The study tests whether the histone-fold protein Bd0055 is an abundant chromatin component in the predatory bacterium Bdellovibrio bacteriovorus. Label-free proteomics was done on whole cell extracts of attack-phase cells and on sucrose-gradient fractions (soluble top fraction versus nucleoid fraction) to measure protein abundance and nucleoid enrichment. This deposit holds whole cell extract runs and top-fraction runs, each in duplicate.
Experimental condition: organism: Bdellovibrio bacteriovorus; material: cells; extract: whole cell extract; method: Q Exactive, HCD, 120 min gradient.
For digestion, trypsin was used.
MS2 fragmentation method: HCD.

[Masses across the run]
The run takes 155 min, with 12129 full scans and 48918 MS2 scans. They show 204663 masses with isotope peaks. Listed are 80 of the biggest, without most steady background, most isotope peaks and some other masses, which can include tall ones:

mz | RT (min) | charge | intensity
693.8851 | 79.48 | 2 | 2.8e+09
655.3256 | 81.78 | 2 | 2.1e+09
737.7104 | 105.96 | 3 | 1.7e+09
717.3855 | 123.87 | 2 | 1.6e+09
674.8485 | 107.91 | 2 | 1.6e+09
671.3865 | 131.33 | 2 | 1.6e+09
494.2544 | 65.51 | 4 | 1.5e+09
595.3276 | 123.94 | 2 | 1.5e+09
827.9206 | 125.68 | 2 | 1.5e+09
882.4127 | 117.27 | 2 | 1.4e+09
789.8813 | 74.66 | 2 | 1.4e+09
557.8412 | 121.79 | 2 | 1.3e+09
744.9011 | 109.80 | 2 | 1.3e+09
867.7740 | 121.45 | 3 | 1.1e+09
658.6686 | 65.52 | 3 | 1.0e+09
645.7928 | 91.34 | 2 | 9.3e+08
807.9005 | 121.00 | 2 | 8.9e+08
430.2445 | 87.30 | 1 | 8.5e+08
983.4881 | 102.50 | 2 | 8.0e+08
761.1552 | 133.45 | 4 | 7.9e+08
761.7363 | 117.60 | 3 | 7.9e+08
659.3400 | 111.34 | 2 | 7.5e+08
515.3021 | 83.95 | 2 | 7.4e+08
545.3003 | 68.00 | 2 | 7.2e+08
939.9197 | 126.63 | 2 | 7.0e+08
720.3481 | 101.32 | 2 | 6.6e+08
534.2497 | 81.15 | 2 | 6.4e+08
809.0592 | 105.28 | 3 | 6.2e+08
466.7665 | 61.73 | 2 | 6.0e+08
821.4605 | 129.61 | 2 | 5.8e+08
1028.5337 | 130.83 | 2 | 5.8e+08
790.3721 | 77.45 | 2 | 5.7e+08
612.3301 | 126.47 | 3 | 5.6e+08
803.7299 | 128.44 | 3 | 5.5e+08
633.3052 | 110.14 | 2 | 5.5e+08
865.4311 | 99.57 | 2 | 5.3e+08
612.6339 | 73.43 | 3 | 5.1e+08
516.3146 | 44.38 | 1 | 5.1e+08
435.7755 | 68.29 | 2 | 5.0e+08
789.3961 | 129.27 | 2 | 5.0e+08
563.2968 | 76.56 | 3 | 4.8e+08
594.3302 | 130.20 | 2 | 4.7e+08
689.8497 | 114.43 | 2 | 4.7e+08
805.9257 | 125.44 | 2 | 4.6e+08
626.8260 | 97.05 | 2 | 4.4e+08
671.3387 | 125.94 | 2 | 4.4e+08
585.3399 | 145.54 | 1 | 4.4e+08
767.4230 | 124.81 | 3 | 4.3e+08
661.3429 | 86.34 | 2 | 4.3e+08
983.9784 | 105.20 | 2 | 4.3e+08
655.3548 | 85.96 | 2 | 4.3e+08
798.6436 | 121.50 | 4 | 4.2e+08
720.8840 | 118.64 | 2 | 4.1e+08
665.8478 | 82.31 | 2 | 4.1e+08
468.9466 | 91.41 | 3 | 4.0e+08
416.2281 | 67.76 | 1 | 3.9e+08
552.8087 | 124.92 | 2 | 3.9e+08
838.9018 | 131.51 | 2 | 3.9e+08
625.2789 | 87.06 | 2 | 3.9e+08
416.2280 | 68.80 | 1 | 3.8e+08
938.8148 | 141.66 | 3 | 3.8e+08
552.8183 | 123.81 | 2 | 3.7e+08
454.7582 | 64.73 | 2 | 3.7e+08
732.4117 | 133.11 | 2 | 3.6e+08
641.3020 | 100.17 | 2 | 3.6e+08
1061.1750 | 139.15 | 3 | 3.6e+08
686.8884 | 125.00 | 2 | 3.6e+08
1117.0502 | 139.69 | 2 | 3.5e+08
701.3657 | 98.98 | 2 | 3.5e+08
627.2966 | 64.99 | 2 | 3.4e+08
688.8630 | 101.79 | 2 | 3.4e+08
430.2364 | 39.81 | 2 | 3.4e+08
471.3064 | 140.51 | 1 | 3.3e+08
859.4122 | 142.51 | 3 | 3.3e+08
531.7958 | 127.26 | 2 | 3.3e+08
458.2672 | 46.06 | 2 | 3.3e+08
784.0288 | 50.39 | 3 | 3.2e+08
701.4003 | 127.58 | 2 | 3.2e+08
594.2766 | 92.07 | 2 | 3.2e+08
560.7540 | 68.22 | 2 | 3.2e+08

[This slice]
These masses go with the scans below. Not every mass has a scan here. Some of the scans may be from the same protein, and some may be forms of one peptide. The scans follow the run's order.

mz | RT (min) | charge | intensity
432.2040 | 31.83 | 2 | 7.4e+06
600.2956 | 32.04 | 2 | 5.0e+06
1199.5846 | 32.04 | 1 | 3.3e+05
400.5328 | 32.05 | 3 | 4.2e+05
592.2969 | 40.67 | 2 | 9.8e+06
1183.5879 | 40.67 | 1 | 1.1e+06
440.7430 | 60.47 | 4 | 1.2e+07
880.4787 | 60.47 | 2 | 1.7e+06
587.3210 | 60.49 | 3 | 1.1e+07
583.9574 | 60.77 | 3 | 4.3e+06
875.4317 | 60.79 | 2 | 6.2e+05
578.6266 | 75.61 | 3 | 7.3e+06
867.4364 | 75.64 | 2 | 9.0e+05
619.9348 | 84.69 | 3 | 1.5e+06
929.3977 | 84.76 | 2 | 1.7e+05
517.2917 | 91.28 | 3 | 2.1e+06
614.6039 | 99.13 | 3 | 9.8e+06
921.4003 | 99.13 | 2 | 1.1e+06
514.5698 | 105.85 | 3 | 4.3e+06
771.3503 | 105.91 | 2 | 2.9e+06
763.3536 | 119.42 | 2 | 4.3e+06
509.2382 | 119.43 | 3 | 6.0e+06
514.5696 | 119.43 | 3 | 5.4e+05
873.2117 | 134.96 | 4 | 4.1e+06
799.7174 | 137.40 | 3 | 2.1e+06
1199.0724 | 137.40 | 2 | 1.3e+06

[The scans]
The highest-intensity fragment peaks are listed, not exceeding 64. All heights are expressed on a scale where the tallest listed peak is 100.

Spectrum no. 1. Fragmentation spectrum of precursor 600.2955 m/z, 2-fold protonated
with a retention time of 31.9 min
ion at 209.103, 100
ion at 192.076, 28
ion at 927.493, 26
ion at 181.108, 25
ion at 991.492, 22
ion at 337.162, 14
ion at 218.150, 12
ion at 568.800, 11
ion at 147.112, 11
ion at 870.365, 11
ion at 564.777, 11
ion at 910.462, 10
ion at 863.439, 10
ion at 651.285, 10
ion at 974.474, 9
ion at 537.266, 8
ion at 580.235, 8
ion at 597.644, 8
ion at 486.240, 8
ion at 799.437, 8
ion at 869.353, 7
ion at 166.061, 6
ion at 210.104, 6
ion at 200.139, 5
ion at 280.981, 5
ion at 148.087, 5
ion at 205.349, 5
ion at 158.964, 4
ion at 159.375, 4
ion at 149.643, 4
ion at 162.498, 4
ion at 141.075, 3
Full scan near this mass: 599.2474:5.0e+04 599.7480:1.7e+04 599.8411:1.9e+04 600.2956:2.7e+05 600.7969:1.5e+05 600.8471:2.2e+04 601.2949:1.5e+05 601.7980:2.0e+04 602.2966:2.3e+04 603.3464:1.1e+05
Assigned peaks: y1 = 147.112; y2 = 218.150; y9 = 991.492; y10 2+ = 564.777; b2 = 209.103; b3 = 337.162; b6 = 651.285; b8 = 869.353; y2-H2O = 200.139; y9-CH4SO = 927.493; a2 = 181.108; b2 isotope = 210.104
First choice: AHQENAM[+15.9949]AIAK
Estimated probability: 0.99
Could also be: none
Protein: Cystathionine gamma-lyase (metB, Q6MGX4)

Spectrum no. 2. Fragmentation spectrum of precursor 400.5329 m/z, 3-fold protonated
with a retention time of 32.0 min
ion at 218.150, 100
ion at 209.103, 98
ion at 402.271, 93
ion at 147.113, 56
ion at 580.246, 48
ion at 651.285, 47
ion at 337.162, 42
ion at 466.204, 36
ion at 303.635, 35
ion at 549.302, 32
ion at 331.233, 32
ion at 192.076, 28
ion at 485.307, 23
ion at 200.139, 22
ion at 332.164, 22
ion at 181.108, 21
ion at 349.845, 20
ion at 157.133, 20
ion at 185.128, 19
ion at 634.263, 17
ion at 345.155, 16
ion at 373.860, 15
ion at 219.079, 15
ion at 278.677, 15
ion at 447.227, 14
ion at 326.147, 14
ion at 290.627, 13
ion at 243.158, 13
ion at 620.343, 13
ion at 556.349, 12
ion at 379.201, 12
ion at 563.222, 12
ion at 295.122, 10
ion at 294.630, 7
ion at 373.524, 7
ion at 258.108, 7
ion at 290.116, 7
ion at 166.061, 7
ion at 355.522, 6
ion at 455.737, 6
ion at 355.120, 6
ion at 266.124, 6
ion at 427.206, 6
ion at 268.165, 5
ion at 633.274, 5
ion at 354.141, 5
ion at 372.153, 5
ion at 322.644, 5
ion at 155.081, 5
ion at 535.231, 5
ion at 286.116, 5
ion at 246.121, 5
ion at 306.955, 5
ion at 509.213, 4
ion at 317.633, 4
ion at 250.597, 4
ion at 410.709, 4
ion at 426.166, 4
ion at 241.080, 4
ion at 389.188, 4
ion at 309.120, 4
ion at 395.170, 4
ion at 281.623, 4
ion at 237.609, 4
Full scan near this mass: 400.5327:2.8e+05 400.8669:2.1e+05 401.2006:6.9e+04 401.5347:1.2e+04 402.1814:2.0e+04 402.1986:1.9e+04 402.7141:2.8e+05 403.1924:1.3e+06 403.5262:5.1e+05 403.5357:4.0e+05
Same neutral mass as scan 1, in a different charge state and at about the same time. Shared peaks include scan 1's b2, b3, b6, y1 and y2.
Assigned peaks: y1 = 147.113; y2 = 218.150; y3 = 331.233; y4 = 402.271; y5 = 549.302; y6 = 620.343; b2 = 209.103; b3 = 337.162; b4 = 466.204; b5 = 580.246; b5 2+ = 290.627; b6 = 651.285; b6 2+ = 326.147; y2-H2O = 200.139; y5-CH4SO = 485.307; y6-CH4SO = 556.349; b5-NH3 = 563.222; b5-H2O 2+ = 281.623; b6-H2O = 633.274; b6-NH3 = 634.263; b6-NH3 2+ = 317.633; a2 = 181.108; p-CH4SO 3+ = 379.201; int AI-CO = 157.133; int AI = 185.128; int AM[+15.9949] = 219.079; int QE = 258.108; int HQ = 266.124; int AM[+15.9949]A = 290.116; int M[+15.9949]AI = 332.164; int QEN-H2O = 354.141; int QEN = 372.153; int HQE = 395.170; int HQEN = 509.213
First choice: AHQENAM[+15.9949]AIAK
Estimated probability: 0.99
Could also be: none
Protein: Cystathionine gamma-lyase (metB, Q6MGX4)

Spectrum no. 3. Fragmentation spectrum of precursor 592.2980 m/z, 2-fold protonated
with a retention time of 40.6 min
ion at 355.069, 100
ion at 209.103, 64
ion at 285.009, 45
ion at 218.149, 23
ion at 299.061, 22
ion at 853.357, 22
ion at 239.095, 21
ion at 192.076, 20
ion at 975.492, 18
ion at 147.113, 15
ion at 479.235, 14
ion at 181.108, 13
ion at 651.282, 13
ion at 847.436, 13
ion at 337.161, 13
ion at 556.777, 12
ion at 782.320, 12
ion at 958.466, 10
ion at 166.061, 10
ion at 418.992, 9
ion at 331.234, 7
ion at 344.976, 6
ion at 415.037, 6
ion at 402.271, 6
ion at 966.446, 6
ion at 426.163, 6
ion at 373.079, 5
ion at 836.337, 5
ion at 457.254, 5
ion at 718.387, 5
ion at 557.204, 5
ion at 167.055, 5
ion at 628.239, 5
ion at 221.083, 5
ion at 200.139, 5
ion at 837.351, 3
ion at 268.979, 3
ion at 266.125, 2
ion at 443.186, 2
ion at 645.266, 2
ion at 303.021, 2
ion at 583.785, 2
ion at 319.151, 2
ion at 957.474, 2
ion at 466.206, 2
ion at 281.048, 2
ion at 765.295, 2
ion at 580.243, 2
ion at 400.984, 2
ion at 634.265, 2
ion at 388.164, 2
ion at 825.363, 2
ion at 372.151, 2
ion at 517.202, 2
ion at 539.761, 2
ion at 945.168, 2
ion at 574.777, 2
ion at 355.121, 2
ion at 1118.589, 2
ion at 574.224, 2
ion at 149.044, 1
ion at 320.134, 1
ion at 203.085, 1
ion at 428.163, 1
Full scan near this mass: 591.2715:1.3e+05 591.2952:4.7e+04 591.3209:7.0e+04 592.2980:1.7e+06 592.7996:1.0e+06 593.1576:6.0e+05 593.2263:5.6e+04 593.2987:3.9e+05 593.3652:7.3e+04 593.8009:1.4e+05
Against scan 1, this peptide measures about 15.99 Da lighter. The peaks in common include that scan's b2, b3, b6, y1 and y2. Shifted by that mass, divided by the ion's charge: that scan's b8 to 853.357, y9 to 975.492, y10 2+ to 556.777.
Assigned peaks: y1 = 147.113; y2 = 218.149; y3 = 331.234; y4 = 402.271; y7 = 718.387; y8 = 847.436; y9 = 975.492; y10 2+ = 556.777; b2 = 209.103; b3 = 337.161; b4 = 466.206; b5 = 580.243; b6 = 651.282; b7 = 782.320; b8 = 853.357; b9 = 966.446; y2-H2O = 200.139; y9-H2O = 957.474; y9-NH3 = 958.466; b3-H2O = 319.151; b3-NH3 = 320.134; b6-NH3 = 634.265; b7-NH3 = 765.295; b8-NH3 = 836.337; a2 = 181.108; a8 = 825.363; p-NH3 2+ = 583.785; int AM = 203.085; int HQ = 266.125; int QEN = 372.151; int NAMA = 388.164; int QENA = 443.186
First choice: AHQENAMAIAK
Estimated probability: 0.99
Could also be: none
Protein: Cystathionine gamma-lyase (metB, Q6MGX4)

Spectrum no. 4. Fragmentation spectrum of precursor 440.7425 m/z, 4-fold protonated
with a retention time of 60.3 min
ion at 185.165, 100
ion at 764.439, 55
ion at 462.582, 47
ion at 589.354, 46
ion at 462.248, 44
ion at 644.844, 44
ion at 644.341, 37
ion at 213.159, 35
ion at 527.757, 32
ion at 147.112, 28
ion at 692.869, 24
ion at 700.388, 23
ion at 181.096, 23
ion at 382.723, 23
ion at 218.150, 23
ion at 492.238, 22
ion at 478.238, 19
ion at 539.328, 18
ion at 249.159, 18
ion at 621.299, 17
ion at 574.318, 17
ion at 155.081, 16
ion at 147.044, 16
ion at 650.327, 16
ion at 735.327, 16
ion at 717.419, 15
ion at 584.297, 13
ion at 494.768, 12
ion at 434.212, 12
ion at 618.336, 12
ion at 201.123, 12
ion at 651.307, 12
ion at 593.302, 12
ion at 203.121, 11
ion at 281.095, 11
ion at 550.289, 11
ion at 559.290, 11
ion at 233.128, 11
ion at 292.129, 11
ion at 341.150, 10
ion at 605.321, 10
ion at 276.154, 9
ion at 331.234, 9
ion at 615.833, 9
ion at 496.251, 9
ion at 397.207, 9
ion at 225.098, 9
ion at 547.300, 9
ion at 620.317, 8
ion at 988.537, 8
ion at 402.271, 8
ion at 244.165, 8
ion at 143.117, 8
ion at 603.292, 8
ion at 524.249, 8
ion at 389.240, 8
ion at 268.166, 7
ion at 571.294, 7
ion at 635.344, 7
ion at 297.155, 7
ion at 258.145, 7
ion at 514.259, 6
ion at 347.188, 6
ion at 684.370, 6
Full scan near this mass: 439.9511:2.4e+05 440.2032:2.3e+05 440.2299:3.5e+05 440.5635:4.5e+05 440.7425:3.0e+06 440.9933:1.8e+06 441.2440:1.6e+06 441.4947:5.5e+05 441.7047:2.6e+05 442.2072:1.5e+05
Assigned peaks: y1 = 147.112; y2 = 218.150; y3 = 331.234; y4 = 402.271; y5 = 539.328; y7 = 764.439; y7 2+ = 382.723; y9 = 988.537; y9 2+ = 494.768; y10 2+ = 559.290; y11 2+ = 615.833; y12 2+ = 644.341; y13 2+ = 692.869; y13 3+ = 462.248; b2 = 213.159; y2-NH3 = 201.123; y10-H2O 2+ = 550.289; a2 = 185.165; int PG = 155.081; int SH = 225.098; int PGL = 268.166; int PGLE = 397.207; int PQHA = 434.212; int PQHAL = 547.300; int PQHALA = 618.336; int PGLESH = 621.299; y13 3+ isotope = 462.582; y12 2+ isotope = 644.844
First choice: VIYPGLESHPQHALAK
Estimated probability: 0.99
Could also be: none
Protein: Cystathionine gamma-lyase (metB, Q6MGX4)

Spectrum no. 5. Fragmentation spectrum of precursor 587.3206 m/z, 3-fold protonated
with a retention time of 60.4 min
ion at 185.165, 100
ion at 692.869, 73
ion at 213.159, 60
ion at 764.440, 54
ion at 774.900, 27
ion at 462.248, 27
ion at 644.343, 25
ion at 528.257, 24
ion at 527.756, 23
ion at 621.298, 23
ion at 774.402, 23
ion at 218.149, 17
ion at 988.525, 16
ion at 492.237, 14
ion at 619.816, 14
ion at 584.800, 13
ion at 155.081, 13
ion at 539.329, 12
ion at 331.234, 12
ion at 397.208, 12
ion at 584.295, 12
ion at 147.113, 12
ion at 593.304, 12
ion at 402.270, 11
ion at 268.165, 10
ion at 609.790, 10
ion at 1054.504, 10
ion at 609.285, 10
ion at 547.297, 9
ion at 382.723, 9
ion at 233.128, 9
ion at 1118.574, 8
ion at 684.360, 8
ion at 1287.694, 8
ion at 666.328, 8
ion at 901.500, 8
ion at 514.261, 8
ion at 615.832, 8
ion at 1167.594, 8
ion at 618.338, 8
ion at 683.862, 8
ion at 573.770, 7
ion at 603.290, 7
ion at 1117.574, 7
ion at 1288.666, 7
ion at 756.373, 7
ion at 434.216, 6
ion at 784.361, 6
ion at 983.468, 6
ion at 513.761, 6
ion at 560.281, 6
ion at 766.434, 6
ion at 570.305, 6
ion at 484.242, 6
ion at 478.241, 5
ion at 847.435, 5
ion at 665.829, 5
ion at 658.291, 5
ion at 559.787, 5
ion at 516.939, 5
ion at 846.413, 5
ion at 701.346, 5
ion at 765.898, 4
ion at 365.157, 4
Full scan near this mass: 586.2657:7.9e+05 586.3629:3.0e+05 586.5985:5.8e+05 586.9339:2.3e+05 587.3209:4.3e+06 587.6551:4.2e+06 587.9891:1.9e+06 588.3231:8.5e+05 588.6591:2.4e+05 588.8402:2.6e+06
The same neutral mass as scan 4, in a different charge state and at about the same time. The peaks in common include scan 4's y5, y7, y7 2+, y9, y11 2+, y12 2+, y13 2+ and y13 3+.
Assigned peaks: y1 = 147.113; y2 = 218.149; y3 = 331.234; y4 = 402.270; y5 = 539.329; y7 = 764.440; y7 2+ = 382.723; y8 = 901.500; y9 = 988.525; y10 = 1117.574; y11 2+ = 615.832; y12 2+ = 644.343; y13 2+ = 692.869; y13 3+ = 462.248; y14 2+ = 774.402; b2 = 213.159; y13-H2O 2+ = 683.862; y13-NH3 2+ = 684.360; a2 = 185.165; int PG = 155.081; int PGL = 268.165; int PGLE = 397.208; int PQHA = 434.216; int PGLES = 484.242; int PQHAL = 547.297; int PQHALA = 618.338; int PGLESH = 621.298; y14 2+ isotope = 774.900; y10 isotope = 1118.574
First choice: VIYPGLESHPQHALAK
Estimated probability: 0.99
Could also be: none
Protein: Cystathionine gamma-lyase (metB, Q6MGX4)

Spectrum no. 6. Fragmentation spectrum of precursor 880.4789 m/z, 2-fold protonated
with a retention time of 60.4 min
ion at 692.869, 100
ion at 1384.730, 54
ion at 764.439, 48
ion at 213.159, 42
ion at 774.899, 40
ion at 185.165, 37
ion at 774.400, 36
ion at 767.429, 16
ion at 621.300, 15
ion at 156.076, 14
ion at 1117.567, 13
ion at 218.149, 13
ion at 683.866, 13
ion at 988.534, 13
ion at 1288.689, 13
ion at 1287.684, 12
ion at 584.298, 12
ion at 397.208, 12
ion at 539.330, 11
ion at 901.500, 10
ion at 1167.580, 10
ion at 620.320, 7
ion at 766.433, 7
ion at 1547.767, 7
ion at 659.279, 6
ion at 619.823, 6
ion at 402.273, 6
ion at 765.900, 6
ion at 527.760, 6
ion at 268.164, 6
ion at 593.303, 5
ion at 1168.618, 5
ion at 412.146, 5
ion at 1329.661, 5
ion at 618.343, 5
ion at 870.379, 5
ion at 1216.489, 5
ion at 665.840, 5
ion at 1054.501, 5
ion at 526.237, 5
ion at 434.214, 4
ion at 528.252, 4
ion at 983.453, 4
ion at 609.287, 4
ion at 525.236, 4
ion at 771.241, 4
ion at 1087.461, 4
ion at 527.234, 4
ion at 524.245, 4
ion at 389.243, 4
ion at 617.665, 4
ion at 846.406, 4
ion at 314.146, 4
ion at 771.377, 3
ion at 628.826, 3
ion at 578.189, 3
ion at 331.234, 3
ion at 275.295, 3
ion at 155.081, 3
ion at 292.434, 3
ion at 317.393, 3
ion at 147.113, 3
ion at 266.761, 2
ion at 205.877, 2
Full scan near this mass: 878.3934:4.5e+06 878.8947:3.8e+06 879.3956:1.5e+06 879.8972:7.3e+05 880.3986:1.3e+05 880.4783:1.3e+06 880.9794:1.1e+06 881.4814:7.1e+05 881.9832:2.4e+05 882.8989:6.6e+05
The same neutral mass as scan 4, in a different charge state and at about the same time. Recurring here: that scan's y1, y2, y3, y4, y5, y7, y9 and y13 2+.
Assigned peaks: y1 = 147.113; y2 = 218.149; y3 = 331.234; y4 = 402.273; y5 = 539.330; y7 = 764.439; y8 = 901.500; y9 = 988.534; y10 = 1117.567; y12 = 1287.684; y13 = 1384.730; y13 2+ = 692.869; y14 2+ = 774.400; b2 = 213.159; y13-H2O 2+ = 683.866; a2 = 185.165; int PG = 155.081; int PGL = 268.164; int PGLE = 397.208; int PQHA = 434.214; int PGLESH = 621.300; y14 2+ isotope = 774.899; y12 isotope = 1288.689
First choice: VIYPGLESHPQHALAK
Estimated probability: 0.99
Could also be: none
Protein: Cystathionine gamma-lyase (metB, Q6MGX4)

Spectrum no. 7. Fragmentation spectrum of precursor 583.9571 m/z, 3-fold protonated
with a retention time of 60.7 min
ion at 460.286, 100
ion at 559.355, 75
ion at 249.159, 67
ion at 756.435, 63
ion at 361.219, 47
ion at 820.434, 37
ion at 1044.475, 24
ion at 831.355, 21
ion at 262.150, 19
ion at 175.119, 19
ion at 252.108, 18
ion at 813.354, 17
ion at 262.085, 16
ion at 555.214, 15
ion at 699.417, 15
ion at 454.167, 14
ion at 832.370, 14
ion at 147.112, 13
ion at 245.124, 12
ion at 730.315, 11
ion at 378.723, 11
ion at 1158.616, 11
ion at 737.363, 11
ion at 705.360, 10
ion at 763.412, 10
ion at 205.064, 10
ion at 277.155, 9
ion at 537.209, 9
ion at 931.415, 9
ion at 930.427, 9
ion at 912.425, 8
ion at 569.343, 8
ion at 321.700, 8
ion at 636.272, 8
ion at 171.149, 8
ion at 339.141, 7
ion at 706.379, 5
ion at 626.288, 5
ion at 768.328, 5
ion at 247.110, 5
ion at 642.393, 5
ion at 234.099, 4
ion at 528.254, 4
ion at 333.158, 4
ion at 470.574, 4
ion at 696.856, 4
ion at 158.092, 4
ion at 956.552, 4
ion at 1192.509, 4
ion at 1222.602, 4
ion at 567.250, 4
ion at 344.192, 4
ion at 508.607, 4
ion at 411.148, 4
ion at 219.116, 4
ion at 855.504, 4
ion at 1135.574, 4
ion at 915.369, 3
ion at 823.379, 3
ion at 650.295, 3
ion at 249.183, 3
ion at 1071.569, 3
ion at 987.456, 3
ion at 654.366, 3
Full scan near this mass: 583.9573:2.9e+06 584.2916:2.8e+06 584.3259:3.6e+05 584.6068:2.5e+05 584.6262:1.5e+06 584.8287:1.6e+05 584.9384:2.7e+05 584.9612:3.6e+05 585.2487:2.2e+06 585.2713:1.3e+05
Assigned peaks: y1 = 175.119; y2 = 262.150; y3 = 361.219; y4 = 460.286; y5 = 559.355; y7 = 763.412; y8 = 820.434; y11 = 1135.574; y12 = 1222.602; y15 2+ = 737.363; b2 = 277.155; b5 = 528.254; b7 = 730.315; b8 = 831.355; b9 = 930.427; b10 = 987.456; b11 = 1044.475; y1-NH3 = 158.092; y2-NH3 = 245.124; y3-NH3 = 344.192; y6-CH4SO = 642.393; y7-CH4SO = 699.417; y8-CH4SO = 756.435; y9-CH4SO = 855.504; y10-CH4SO = 956.552; y12-CH4SO = 1158.616; y15-CH4SO 2+ = 705.360; b8-H2O = 813.354; b9-H2O = 912.425; a2 = 249.159; int GM[+15.9949] = 205.064; int M[+15.9949]V-CO = 219.116; int M[+15.9949]V = 247.110; int GGH = 252.108; int GGM[+15.9949] = 262.085; int GGHS = 339.141
First choice: YIGGHSDTVGGM[+15.9949]VVVSR
Estimated probability: 0.99
Could also be: none
Protein: Cystathionine gamma-lyase (metB, Q6MGX4)

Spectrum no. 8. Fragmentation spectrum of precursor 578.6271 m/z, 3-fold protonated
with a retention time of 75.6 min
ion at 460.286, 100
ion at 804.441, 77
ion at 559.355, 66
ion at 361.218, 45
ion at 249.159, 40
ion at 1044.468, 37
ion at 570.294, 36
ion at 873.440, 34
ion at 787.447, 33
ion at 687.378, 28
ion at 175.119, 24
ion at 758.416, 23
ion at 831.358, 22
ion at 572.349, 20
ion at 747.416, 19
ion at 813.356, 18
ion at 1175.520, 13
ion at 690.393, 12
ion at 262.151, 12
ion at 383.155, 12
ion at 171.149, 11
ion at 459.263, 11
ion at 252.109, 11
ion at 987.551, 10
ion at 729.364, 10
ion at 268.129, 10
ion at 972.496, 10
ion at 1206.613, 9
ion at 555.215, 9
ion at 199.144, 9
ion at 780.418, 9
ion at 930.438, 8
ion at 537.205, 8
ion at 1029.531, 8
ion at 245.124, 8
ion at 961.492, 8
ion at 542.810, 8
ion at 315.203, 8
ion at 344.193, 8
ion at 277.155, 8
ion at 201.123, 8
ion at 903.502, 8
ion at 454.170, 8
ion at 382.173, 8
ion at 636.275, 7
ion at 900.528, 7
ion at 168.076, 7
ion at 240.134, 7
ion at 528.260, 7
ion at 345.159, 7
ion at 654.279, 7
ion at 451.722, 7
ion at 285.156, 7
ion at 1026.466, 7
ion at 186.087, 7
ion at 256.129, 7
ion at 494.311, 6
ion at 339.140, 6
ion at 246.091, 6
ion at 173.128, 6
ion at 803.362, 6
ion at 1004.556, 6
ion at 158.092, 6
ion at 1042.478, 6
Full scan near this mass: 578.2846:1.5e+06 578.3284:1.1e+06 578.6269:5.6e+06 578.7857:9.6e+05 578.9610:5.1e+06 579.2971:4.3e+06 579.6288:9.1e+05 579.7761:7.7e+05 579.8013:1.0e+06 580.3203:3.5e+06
Against scan 7, this peptide measures about 15.99 Da lighter. The peaks in common include that scan's b8, b9, b11, y1, y2, y3, y4 and y5. Shifted by that mass, divided by the ion's charge: scan 7's y7 to 747.416, y8 to 804.441, y12 to 1206.613, y15 2+ to 729.364.
Assigned peaks: y1 = 175.119; y2 = 262.151; y3 = 361.218; y4 = 460.286; y5 = 559.355; y6 = 690.393; y7 = 747.416; y8 = 804.441; y9 = 903.502; y10 = 1004.556; y12 = 1206.613; y15 2+ = 729.364; b2 = 277.155; b5 = 528.260; b8 = 831.358; b9 = 930.438; b11 = 1044.468; b12 = 1175.520; y1-NH3 = 158.092; y2-NH3 = 245.124; y3-NH3 = 344.193; b8-H2O = 813.356; b11-H2O = 1026.466; a2 = 249.159; a8 = 803.362; int VV-CO = 171.149; int TV-CO = 173.128; int VV = 199.144; int TV = 201.123; int GGM = 246.091; int GGH = 252.109; int GGHS = 339.140; int VGGM = 345.159
First choice: YIGGHSDTVGGMVVVSR
Estimated probability: 0.99
Could also be: none
Protein: Cystathionine gamma-lyase (metB, Q6MGX4)

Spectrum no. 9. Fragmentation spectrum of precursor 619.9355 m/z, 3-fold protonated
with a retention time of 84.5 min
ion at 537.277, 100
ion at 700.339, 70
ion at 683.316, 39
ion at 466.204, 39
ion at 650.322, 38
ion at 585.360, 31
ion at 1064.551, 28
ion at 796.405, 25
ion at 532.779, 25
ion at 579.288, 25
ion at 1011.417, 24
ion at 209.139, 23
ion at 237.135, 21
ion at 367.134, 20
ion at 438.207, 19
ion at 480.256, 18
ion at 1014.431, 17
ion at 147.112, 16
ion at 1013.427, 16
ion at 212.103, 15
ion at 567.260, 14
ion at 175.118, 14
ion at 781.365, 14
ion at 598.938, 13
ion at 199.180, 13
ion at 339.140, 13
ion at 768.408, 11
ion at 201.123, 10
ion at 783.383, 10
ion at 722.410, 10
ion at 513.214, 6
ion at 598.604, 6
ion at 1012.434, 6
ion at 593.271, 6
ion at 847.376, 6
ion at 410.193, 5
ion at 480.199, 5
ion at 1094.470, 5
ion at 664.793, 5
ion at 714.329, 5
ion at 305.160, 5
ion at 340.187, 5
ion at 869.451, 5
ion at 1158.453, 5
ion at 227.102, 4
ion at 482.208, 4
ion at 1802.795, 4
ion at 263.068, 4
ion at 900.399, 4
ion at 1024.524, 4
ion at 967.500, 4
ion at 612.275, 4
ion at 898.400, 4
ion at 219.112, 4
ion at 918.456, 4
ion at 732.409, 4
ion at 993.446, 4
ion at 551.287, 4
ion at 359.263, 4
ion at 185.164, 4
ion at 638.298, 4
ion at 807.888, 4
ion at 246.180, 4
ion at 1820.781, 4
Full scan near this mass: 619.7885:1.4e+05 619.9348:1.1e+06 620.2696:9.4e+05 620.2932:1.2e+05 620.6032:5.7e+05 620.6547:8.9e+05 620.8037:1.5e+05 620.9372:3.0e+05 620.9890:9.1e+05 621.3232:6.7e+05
Assigned peaks: y1 = 175.118; y4 = 480.256; y5 = 537.277; y6 = 700.339; y7 = 847.376; b4 = 367.134; b5 = 466.204; b6 = 579.288; b7 = 650.322; b8 = 781.365; b10 = 1011.417; b11 = 1158.453; y2-NH3 = 305.160; y6-NH3 = 683.316; y8-CH4SO = 898.400; y9-CH4SO = 1013.427; a4 = 339.140; a5 = 438.207; p-CH4SO 3+ = 598.604; int HV-CO = 209.139; int HV = 237.135; int DM[+15.9949] = 263.068; y9-CH4SO isotope = 1014.431
First choice: GGDHVIAMDDM[+15.9949]YGGTFR
Estimated probability: 0.99
Could also be: none
Protein: Cystathionine gamma-lyase (metB, Q6MGX4)

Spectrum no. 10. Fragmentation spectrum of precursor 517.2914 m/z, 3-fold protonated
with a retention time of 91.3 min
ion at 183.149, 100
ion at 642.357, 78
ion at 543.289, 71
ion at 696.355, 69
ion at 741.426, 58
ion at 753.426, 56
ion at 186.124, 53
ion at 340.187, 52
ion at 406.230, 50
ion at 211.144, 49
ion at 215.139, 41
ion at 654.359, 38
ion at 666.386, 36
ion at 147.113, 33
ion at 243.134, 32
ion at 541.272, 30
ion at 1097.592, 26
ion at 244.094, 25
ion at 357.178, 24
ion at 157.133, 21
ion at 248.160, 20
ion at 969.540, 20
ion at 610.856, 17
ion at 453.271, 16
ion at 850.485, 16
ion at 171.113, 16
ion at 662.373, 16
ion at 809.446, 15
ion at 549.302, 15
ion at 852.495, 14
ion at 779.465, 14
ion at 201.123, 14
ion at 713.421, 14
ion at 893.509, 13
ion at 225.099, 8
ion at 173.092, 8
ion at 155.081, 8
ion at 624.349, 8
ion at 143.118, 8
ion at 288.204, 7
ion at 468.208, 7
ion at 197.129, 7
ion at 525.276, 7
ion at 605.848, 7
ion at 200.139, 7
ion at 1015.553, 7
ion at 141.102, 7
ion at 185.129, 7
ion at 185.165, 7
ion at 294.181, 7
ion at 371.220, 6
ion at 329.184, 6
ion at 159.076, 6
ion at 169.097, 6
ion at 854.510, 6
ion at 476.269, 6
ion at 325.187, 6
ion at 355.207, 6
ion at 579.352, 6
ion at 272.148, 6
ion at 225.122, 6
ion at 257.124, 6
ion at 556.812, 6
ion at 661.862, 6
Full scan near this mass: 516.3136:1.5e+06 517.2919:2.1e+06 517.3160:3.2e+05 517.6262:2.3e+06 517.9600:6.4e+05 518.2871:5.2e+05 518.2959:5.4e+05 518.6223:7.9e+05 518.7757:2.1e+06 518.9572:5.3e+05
Assigned peaks: y1 = 147.113; y2 = 248.160; y4 = 406.230; y5 = 543.289; y5 2+ = 272.148; y6 = 642.357; y7 = 741.426; y7 2+ = 371.220; y8 = 854.510; y9 = 969.540; y11 = 1097.592; y11 2+ = 549.302; y12 2+ = 605.848; b2 = 211.144; b3 = 340.187; b4 = 453.271; b7 = 696.355; b8 = 809.446; y5-H2O = 525.276; y6-H2O = 624.349; y9-H2O 2+ = 476.269; a2 = 183.149; int LG-CO = 143.118; int AT-H2O = 155.081; int SA = 159.076; int LG = 171.113; int AT = 173.092; int LE-CO = 215.139; int HS = 225.099; int LE-H2O = 225.122; int LE = 243.134; int GAD = 244.094; int LGAD = 357.178
First choice: PLELGADIVVHSATK
Estimated probability: 0.99
Could also be: none
Protein: Cystathionine gamma-lyase (metB, Q6MGX4)

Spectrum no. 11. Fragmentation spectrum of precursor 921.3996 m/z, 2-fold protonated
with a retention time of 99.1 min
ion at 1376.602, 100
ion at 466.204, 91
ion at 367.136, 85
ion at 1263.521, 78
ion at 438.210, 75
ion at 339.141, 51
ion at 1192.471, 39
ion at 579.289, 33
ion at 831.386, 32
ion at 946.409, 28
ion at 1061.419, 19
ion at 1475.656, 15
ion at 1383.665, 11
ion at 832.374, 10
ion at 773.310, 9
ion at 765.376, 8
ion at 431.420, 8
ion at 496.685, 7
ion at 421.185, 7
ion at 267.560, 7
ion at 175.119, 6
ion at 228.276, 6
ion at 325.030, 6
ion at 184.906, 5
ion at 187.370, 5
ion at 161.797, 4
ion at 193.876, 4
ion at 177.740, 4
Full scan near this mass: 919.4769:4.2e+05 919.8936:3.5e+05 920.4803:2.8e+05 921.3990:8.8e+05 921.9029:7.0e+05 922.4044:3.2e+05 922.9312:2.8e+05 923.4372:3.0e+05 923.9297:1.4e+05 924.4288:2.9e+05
Compared with scan 9, the neutral mass is about 16.00 Da lighter. The peaks in common include scan 9's b4, b5, b6 and y1. Shifted by that mass: scan 9's y7 to 831.386.
Assigned peaks: y1 = 175.119; y7 = 831.386; y8 = 946.409; y9 = 1061.419; y10 = 1192.471; y11 = 1263.521; y12 = 1376.602; y13 = 1475.656; b4 = 367.136; b5 = 466.204; b6 = 579.289; a4 = 339.141; a5 = 438.210
First choice: GGDHVIAMDDMYGGTFR
Estimated probability: 0.99
Could also be: none
Protein: Cystathionine gamma-lyase (metB, Q6MGX4)

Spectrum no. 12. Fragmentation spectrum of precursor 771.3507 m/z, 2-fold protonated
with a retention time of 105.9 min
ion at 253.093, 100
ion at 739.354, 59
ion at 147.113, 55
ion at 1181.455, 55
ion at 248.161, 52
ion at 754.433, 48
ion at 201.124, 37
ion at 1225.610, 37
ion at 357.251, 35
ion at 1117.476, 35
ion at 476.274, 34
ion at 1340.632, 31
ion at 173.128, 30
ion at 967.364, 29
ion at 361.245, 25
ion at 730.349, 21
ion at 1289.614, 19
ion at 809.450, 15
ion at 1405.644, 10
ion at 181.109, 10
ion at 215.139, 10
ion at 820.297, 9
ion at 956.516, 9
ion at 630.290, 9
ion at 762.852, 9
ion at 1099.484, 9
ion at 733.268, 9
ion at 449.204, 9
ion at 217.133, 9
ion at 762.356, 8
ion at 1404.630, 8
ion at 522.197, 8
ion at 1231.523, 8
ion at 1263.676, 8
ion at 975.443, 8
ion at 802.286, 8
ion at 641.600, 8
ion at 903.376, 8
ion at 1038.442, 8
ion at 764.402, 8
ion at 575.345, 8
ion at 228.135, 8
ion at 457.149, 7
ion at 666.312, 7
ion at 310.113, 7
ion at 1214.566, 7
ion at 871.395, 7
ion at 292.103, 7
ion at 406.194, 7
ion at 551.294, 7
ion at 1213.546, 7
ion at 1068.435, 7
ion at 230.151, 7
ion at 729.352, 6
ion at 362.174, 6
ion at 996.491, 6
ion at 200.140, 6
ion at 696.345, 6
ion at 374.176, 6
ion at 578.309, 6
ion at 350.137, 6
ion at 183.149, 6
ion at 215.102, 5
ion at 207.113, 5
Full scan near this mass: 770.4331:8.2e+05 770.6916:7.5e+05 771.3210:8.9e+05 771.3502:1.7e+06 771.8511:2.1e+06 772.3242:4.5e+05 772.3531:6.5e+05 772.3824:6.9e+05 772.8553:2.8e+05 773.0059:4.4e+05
Assigned peaks: y1 = 147.113; y2 = 248.161; y3 = 361.245; y4 = 476.274; y5 = 575.345; y7 = 809.450; y8 = 956.516; y11 = 1289.614; y12 = 1404.630; b2 = 253.093; b3 = 310.113; b4 = 457.149; b6 = 733.268; b7 = 820.297; b8 = 967.364; b10 = 1181.455; y2-H2O = 230.151; y10-H2O = 1214.566; y11-CH4SO = 1225.610; y12-CH4SO = 1340.632; b3-H2O = 292.103; b5-CH4SO = 522.197; b7-H2O = 802.286; p-CH4SO 2+ = 739.354; p-H2O 2+ = 762.356; p-NH3 2+ = 762.852; int VD = 215.102; int LT = 215.139; int FVD = 362.174; int SFVD = 449.204; y12 isotope = 1405.644
First choice: HDGM[+15.9949]EFSFVDLTK
Estimated probability: 0.99
Could also be: none
Protein: Cystathionine gamma-lyase (metB, Q6MGX4)

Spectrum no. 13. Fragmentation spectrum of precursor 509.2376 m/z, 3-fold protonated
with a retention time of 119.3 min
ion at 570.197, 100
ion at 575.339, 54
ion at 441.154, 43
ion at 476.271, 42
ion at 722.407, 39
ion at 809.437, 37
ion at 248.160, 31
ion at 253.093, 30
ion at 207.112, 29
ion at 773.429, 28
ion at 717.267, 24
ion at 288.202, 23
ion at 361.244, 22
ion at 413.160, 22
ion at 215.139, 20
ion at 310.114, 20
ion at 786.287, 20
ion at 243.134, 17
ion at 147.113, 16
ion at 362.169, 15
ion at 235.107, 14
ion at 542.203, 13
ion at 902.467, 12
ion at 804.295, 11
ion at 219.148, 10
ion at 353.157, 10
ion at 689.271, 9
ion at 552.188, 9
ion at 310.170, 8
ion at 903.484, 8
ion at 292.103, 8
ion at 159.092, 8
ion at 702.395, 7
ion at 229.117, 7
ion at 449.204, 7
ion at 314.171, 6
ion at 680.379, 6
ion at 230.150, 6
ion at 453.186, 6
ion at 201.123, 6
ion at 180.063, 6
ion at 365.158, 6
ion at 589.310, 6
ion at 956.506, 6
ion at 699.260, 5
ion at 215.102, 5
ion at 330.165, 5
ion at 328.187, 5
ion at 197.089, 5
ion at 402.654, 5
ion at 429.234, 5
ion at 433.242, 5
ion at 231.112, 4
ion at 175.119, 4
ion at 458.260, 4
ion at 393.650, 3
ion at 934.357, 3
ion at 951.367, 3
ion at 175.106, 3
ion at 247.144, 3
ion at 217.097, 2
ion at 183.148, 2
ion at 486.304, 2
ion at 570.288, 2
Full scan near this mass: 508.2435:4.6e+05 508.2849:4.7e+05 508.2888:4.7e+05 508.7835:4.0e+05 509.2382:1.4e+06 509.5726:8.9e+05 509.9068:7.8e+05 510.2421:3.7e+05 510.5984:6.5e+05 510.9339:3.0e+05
Against scan 12, this peptide measures about 16.00 Da lighter. The peaks in common include scan 12's b3, y1, y2, y3, y4, y5, y7 and y8. Shifted by that mass: scan 12's b4 to 441.154, b6 to 717.267, b7 to 804.295, b8 to 951.367.
Assigned peaks: y1 = 147.113; y2 = 248.160; y3 = 361.244; y4 = 476.271; y5 = 575.339; y6 = 722.407; y7 = 809.437; y8 = 956.506; b2 = 253.093; b3 = 310.114; b4 = 441.154; b5 = 570.197; b6 = 717.267; b7 = 804.295; b7 2+ = 402.654; b8 = 951.367; y2-H2O = 230.150; y4-H2O = 458.260; b3-H2O = 292.103; b5-H2O = 552.188; b6-H2O = 699.260; b7-H2O = 786.287; b7-H2O 2+ = 393.650; a4 = 413.160; a5 = 542.203; a6 = 689.271; int DL-CO = 201.123; int FS-CO = 207.112; int VD = 215.102; int LT = 215.139; int FS-H2O = 217.097; int FV-CO = 219.148; int DL = 229.117; int FS = 235.107; int FV = 247.144; int VDL = 328.187; int DLT = 330.165; int FVD = 362.169; int VDLT = 429.234; int SFVD = 449.204
First choice: HDGMEFSFVDLTK
Estimated probability: 0.99
Could also be: none
Protein: Cystathionine gamma-lyase (metB, Q6MGX4)

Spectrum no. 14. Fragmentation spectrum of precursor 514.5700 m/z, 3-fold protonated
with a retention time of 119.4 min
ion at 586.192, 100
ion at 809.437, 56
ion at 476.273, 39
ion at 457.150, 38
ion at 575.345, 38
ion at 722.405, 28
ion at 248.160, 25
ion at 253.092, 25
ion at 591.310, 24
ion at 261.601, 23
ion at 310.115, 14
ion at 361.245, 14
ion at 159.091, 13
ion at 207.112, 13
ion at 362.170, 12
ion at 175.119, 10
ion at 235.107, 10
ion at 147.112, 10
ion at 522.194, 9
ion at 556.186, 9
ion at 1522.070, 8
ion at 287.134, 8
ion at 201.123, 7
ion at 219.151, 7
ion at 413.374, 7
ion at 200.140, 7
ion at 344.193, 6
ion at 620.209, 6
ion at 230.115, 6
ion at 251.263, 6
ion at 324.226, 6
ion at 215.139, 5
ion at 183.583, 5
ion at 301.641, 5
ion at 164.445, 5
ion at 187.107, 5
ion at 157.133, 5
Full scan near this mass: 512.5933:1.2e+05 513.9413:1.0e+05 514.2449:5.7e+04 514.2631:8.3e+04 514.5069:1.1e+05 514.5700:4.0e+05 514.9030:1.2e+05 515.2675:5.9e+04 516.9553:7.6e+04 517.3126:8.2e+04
Same neutral mass as scan 12, at another charge, but 14 min later. The peaks in common include scan 12's b3, b4, y1, y2, y3, y4, y5 and y7.
Assigned peaks: y1 = 147.112; y2 = 248.160; y3 = 361.245; y4 = 476.273; y5 = 575.345; y6 = 722.405; y7 = 809.437; b2 = 253.092; b3 = 310.115; b4 = 457.150; b5 = 586.192; b5-CH4SO = 522.194; int FS-CO = 207.112; int LT = 215.139; int FS = 235.107; int FVD = 362.170
First choice: HDGM[+15.9949]EFSFVDLTK
Estimated probability: 0.99
Could also be: none
Protein: Cystathionine gamma-lyase (metB, Q6MGX4)

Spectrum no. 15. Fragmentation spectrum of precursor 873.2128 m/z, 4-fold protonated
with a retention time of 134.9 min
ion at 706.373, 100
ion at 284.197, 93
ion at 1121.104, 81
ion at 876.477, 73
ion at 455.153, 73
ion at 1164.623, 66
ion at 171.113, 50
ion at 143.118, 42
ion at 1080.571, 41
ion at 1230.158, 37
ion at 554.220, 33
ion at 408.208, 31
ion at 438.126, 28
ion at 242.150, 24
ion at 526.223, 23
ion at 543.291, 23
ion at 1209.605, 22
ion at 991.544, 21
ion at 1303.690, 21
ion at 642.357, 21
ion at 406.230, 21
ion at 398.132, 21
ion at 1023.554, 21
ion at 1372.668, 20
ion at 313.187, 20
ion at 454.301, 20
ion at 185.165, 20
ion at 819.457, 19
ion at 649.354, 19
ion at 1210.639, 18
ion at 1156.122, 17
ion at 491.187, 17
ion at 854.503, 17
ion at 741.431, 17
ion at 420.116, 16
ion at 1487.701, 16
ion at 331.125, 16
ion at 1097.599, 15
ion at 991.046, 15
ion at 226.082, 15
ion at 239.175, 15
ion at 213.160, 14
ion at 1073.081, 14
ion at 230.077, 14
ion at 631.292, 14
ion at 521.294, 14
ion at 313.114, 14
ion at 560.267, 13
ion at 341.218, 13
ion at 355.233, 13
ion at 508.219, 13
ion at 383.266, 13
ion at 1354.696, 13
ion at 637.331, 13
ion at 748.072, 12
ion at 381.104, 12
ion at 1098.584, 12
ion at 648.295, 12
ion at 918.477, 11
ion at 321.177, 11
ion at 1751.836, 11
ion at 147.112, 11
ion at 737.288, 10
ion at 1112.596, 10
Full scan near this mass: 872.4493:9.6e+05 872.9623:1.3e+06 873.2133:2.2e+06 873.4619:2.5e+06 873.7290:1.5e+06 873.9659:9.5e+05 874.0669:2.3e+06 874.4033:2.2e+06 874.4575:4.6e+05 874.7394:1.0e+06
Assigned peaks: y1 = 147.112; y4 = 406.230; y5 = 543.291; y6 = 642.357; y7 = 741.431; y8 = 854.503; y11 = 1097.599; y18 2+ = 991.046; y20 2+ = 1121.104; y21 2+ = 1164.623; y22 2+ = 1230.158; y23 2+ = 1303.690; b2 = 171.113; b3 = 284.197; b4 = 383.266; b5 = 454.301; y10-NH3 = 1023.554; y11-NH3 = 1080.571; y20-NH3 2+ = 1112.596; y21-NH3 2+ = 1156.122; a2 = 143.118; int LV-CO = 185.165; int LV = 213.160; int DN = 230.077; int LGA = 242.150; int DNT-H2O = 313.114; int DNT = 331.125; y18 2+ isotope = 991.544
First choice: GILVAVDNTFMSPYFQRPLELGADIVVHSATK as its M+1 isotope
Estimated probability: 0.85
Could also be: GIIVAVDNTFMSPYFQRPLELGADIVVHSATK as its M+1 isotope [0.15]
Protein: Cystathionine gamma-lyase (metB, Q6MGX4)

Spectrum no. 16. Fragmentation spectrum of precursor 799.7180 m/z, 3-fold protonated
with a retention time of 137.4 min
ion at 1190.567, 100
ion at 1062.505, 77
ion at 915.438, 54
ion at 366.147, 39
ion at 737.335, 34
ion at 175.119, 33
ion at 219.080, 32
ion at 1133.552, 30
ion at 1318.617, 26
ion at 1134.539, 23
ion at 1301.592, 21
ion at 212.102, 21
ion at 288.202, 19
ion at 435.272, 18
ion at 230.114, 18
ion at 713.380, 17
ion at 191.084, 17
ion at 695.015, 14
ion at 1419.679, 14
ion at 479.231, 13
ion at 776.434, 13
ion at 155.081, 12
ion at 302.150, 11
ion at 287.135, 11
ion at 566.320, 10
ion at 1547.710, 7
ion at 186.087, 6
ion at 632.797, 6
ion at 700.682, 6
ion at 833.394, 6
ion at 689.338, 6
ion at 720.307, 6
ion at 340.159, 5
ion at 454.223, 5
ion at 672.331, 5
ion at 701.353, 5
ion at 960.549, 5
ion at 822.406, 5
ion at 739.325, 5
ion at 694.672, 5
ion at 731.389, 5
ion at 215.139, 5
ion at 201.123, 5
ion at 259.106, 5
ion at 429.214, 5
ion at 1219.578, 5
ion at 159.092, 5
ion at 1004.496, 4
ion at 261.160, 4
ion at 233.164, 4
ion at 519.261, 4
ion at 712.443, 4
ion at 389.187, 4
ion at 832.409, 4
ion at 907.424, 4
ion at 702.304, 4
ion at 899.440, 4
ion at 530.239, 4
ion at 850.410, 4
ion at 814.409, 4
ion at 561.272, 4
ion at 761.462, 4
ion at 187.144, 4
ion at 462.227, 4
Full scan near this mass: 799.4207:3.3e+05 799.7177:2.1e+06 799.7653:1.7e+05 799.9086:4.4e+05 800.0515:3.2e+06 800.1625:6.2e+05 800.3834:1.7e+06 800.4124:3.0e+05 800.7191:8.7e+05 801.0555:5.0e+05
Assigned peaks: y1 = 175.119; y2 = 288.202; y3 = 435.272; y4 = 566.320; y5 = 713.380; y7 = 915.438; y8 = 1062.505; y9 = 1133.552; y10 = 1190.567; y11 = 1318.617; y12 = 1419.679; y14 = 1547.710; b2 = 219.080; b3 = 366.147; b4 = 479.231; b7 = 737.335; b8 = 850.410; b9 = 907.424; y11-NH3 = 1301.592; y15-NH3 2+ = 822.406; b2-CH4SO = 155.081; b3-CH4SO = 302.150; b7-NH3 = 720.307; b8-H2O = 832.409; b8-NH3 = 833.394; a2 = 191.084; int QG = 186.087; int LS = 201.123; int TQ-H2O = 212.102; int TQ = 230.114; int FL-CO = 233.164; int SNG = 259.106; int FL = 261.160; int TQG = 287.135
First choice: M[+15.9949]AFLSNGIGATQGAFDSFMFLR
Estimated probability: 0.99
Could also be: none
Protein: Cystathionine gamma-lyase (metB, Q6MGX4)

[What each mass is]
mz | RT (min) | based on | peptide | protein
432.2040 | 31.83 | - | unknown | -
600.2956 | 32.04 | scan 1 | AHQENAM[+15.9949]AIAK | metB
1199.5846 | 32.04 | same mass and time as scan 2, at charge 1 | AHQENAM[+15.9949]AIAK | metB
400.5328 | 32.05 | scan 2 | AHQENAM[+15.9949]AIAK | metB
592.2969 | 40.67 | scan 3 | AHQENAMAIAK | metB
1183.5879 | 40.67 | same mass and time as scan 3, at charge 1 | AHQENAMAIAK | metB
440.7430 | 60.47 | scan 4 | VIYPGLESHPQHALAK | metB
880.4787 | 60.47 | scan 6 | VIYPGLESHPQHALAK | metB
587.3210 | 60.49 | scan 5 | VIYPGLESHPQHALAK | metB
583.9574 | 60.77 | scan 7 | YIGGHSDTVGGM[+15.9949]VVVSR | metB
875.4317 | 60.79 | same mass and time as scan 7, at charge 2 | YIGGHSDTVGGM[+15.9949]VVVSR | metB
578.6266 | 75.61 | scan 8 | YIGGHSDTVGGMVVVSR | metB
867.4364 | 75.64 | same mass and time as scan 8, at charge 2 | YIGGHSDTVGGMVVVSR | metB
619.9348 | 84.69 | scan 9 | GGDHVIAMDDM[+15.9949]YGGTFR | metB
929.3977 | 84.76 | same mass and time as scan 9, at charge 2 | GGDHVIAMDDM[+15.9949]YGGTFR | metB
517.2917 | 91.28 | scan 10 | PLELGADIVVHSATK | metB
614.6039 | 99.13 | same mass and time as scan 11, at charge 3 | GGDHVIAMDDMYGGTFR | metB
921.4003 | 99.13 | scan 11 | GGDHVIAMDDMYGGTFR | metB
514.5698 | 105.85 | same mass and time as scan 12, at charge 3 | HDGM[+15.9949]EFSFVDLTK | metB
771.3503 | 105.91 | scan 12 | HDGM[+15.9949]EFSFVDLTK | metB
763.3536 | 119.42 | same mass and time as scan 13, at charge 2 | HDGMEFSFVDLTK | metB
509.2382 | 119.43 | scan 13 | HDGMEFSFVDLTK | metB
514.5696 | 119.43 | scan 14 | HDGM[+15.9949]EFSFVDLTK | metB
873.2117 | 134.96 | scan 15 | GILVAVDNTFMSPYFQRPLELGADIVVHSATK as its M+1 isotope | metB
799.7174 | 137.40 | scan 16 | M[+15.9949]AFLSNGIGATQGAFDSFMFLR | metB
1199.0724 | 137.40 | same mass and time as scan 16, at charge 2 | M[+15.9949]AFLSNGIGATQGAFDSFMFLR | metB

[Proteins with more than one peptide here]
- Scans 1, 2, 3, 4, 5, 6, 7, 8, 9, 10, 11, 12, 13, 14, 15 and 16: 8 peptides of Cystathionine gamma-lyase (metB, Q6MGX4). These scans cover residues 94-110, 118-130, 171-219, 226-247, 258-268 and 279-294 of its 387 residues.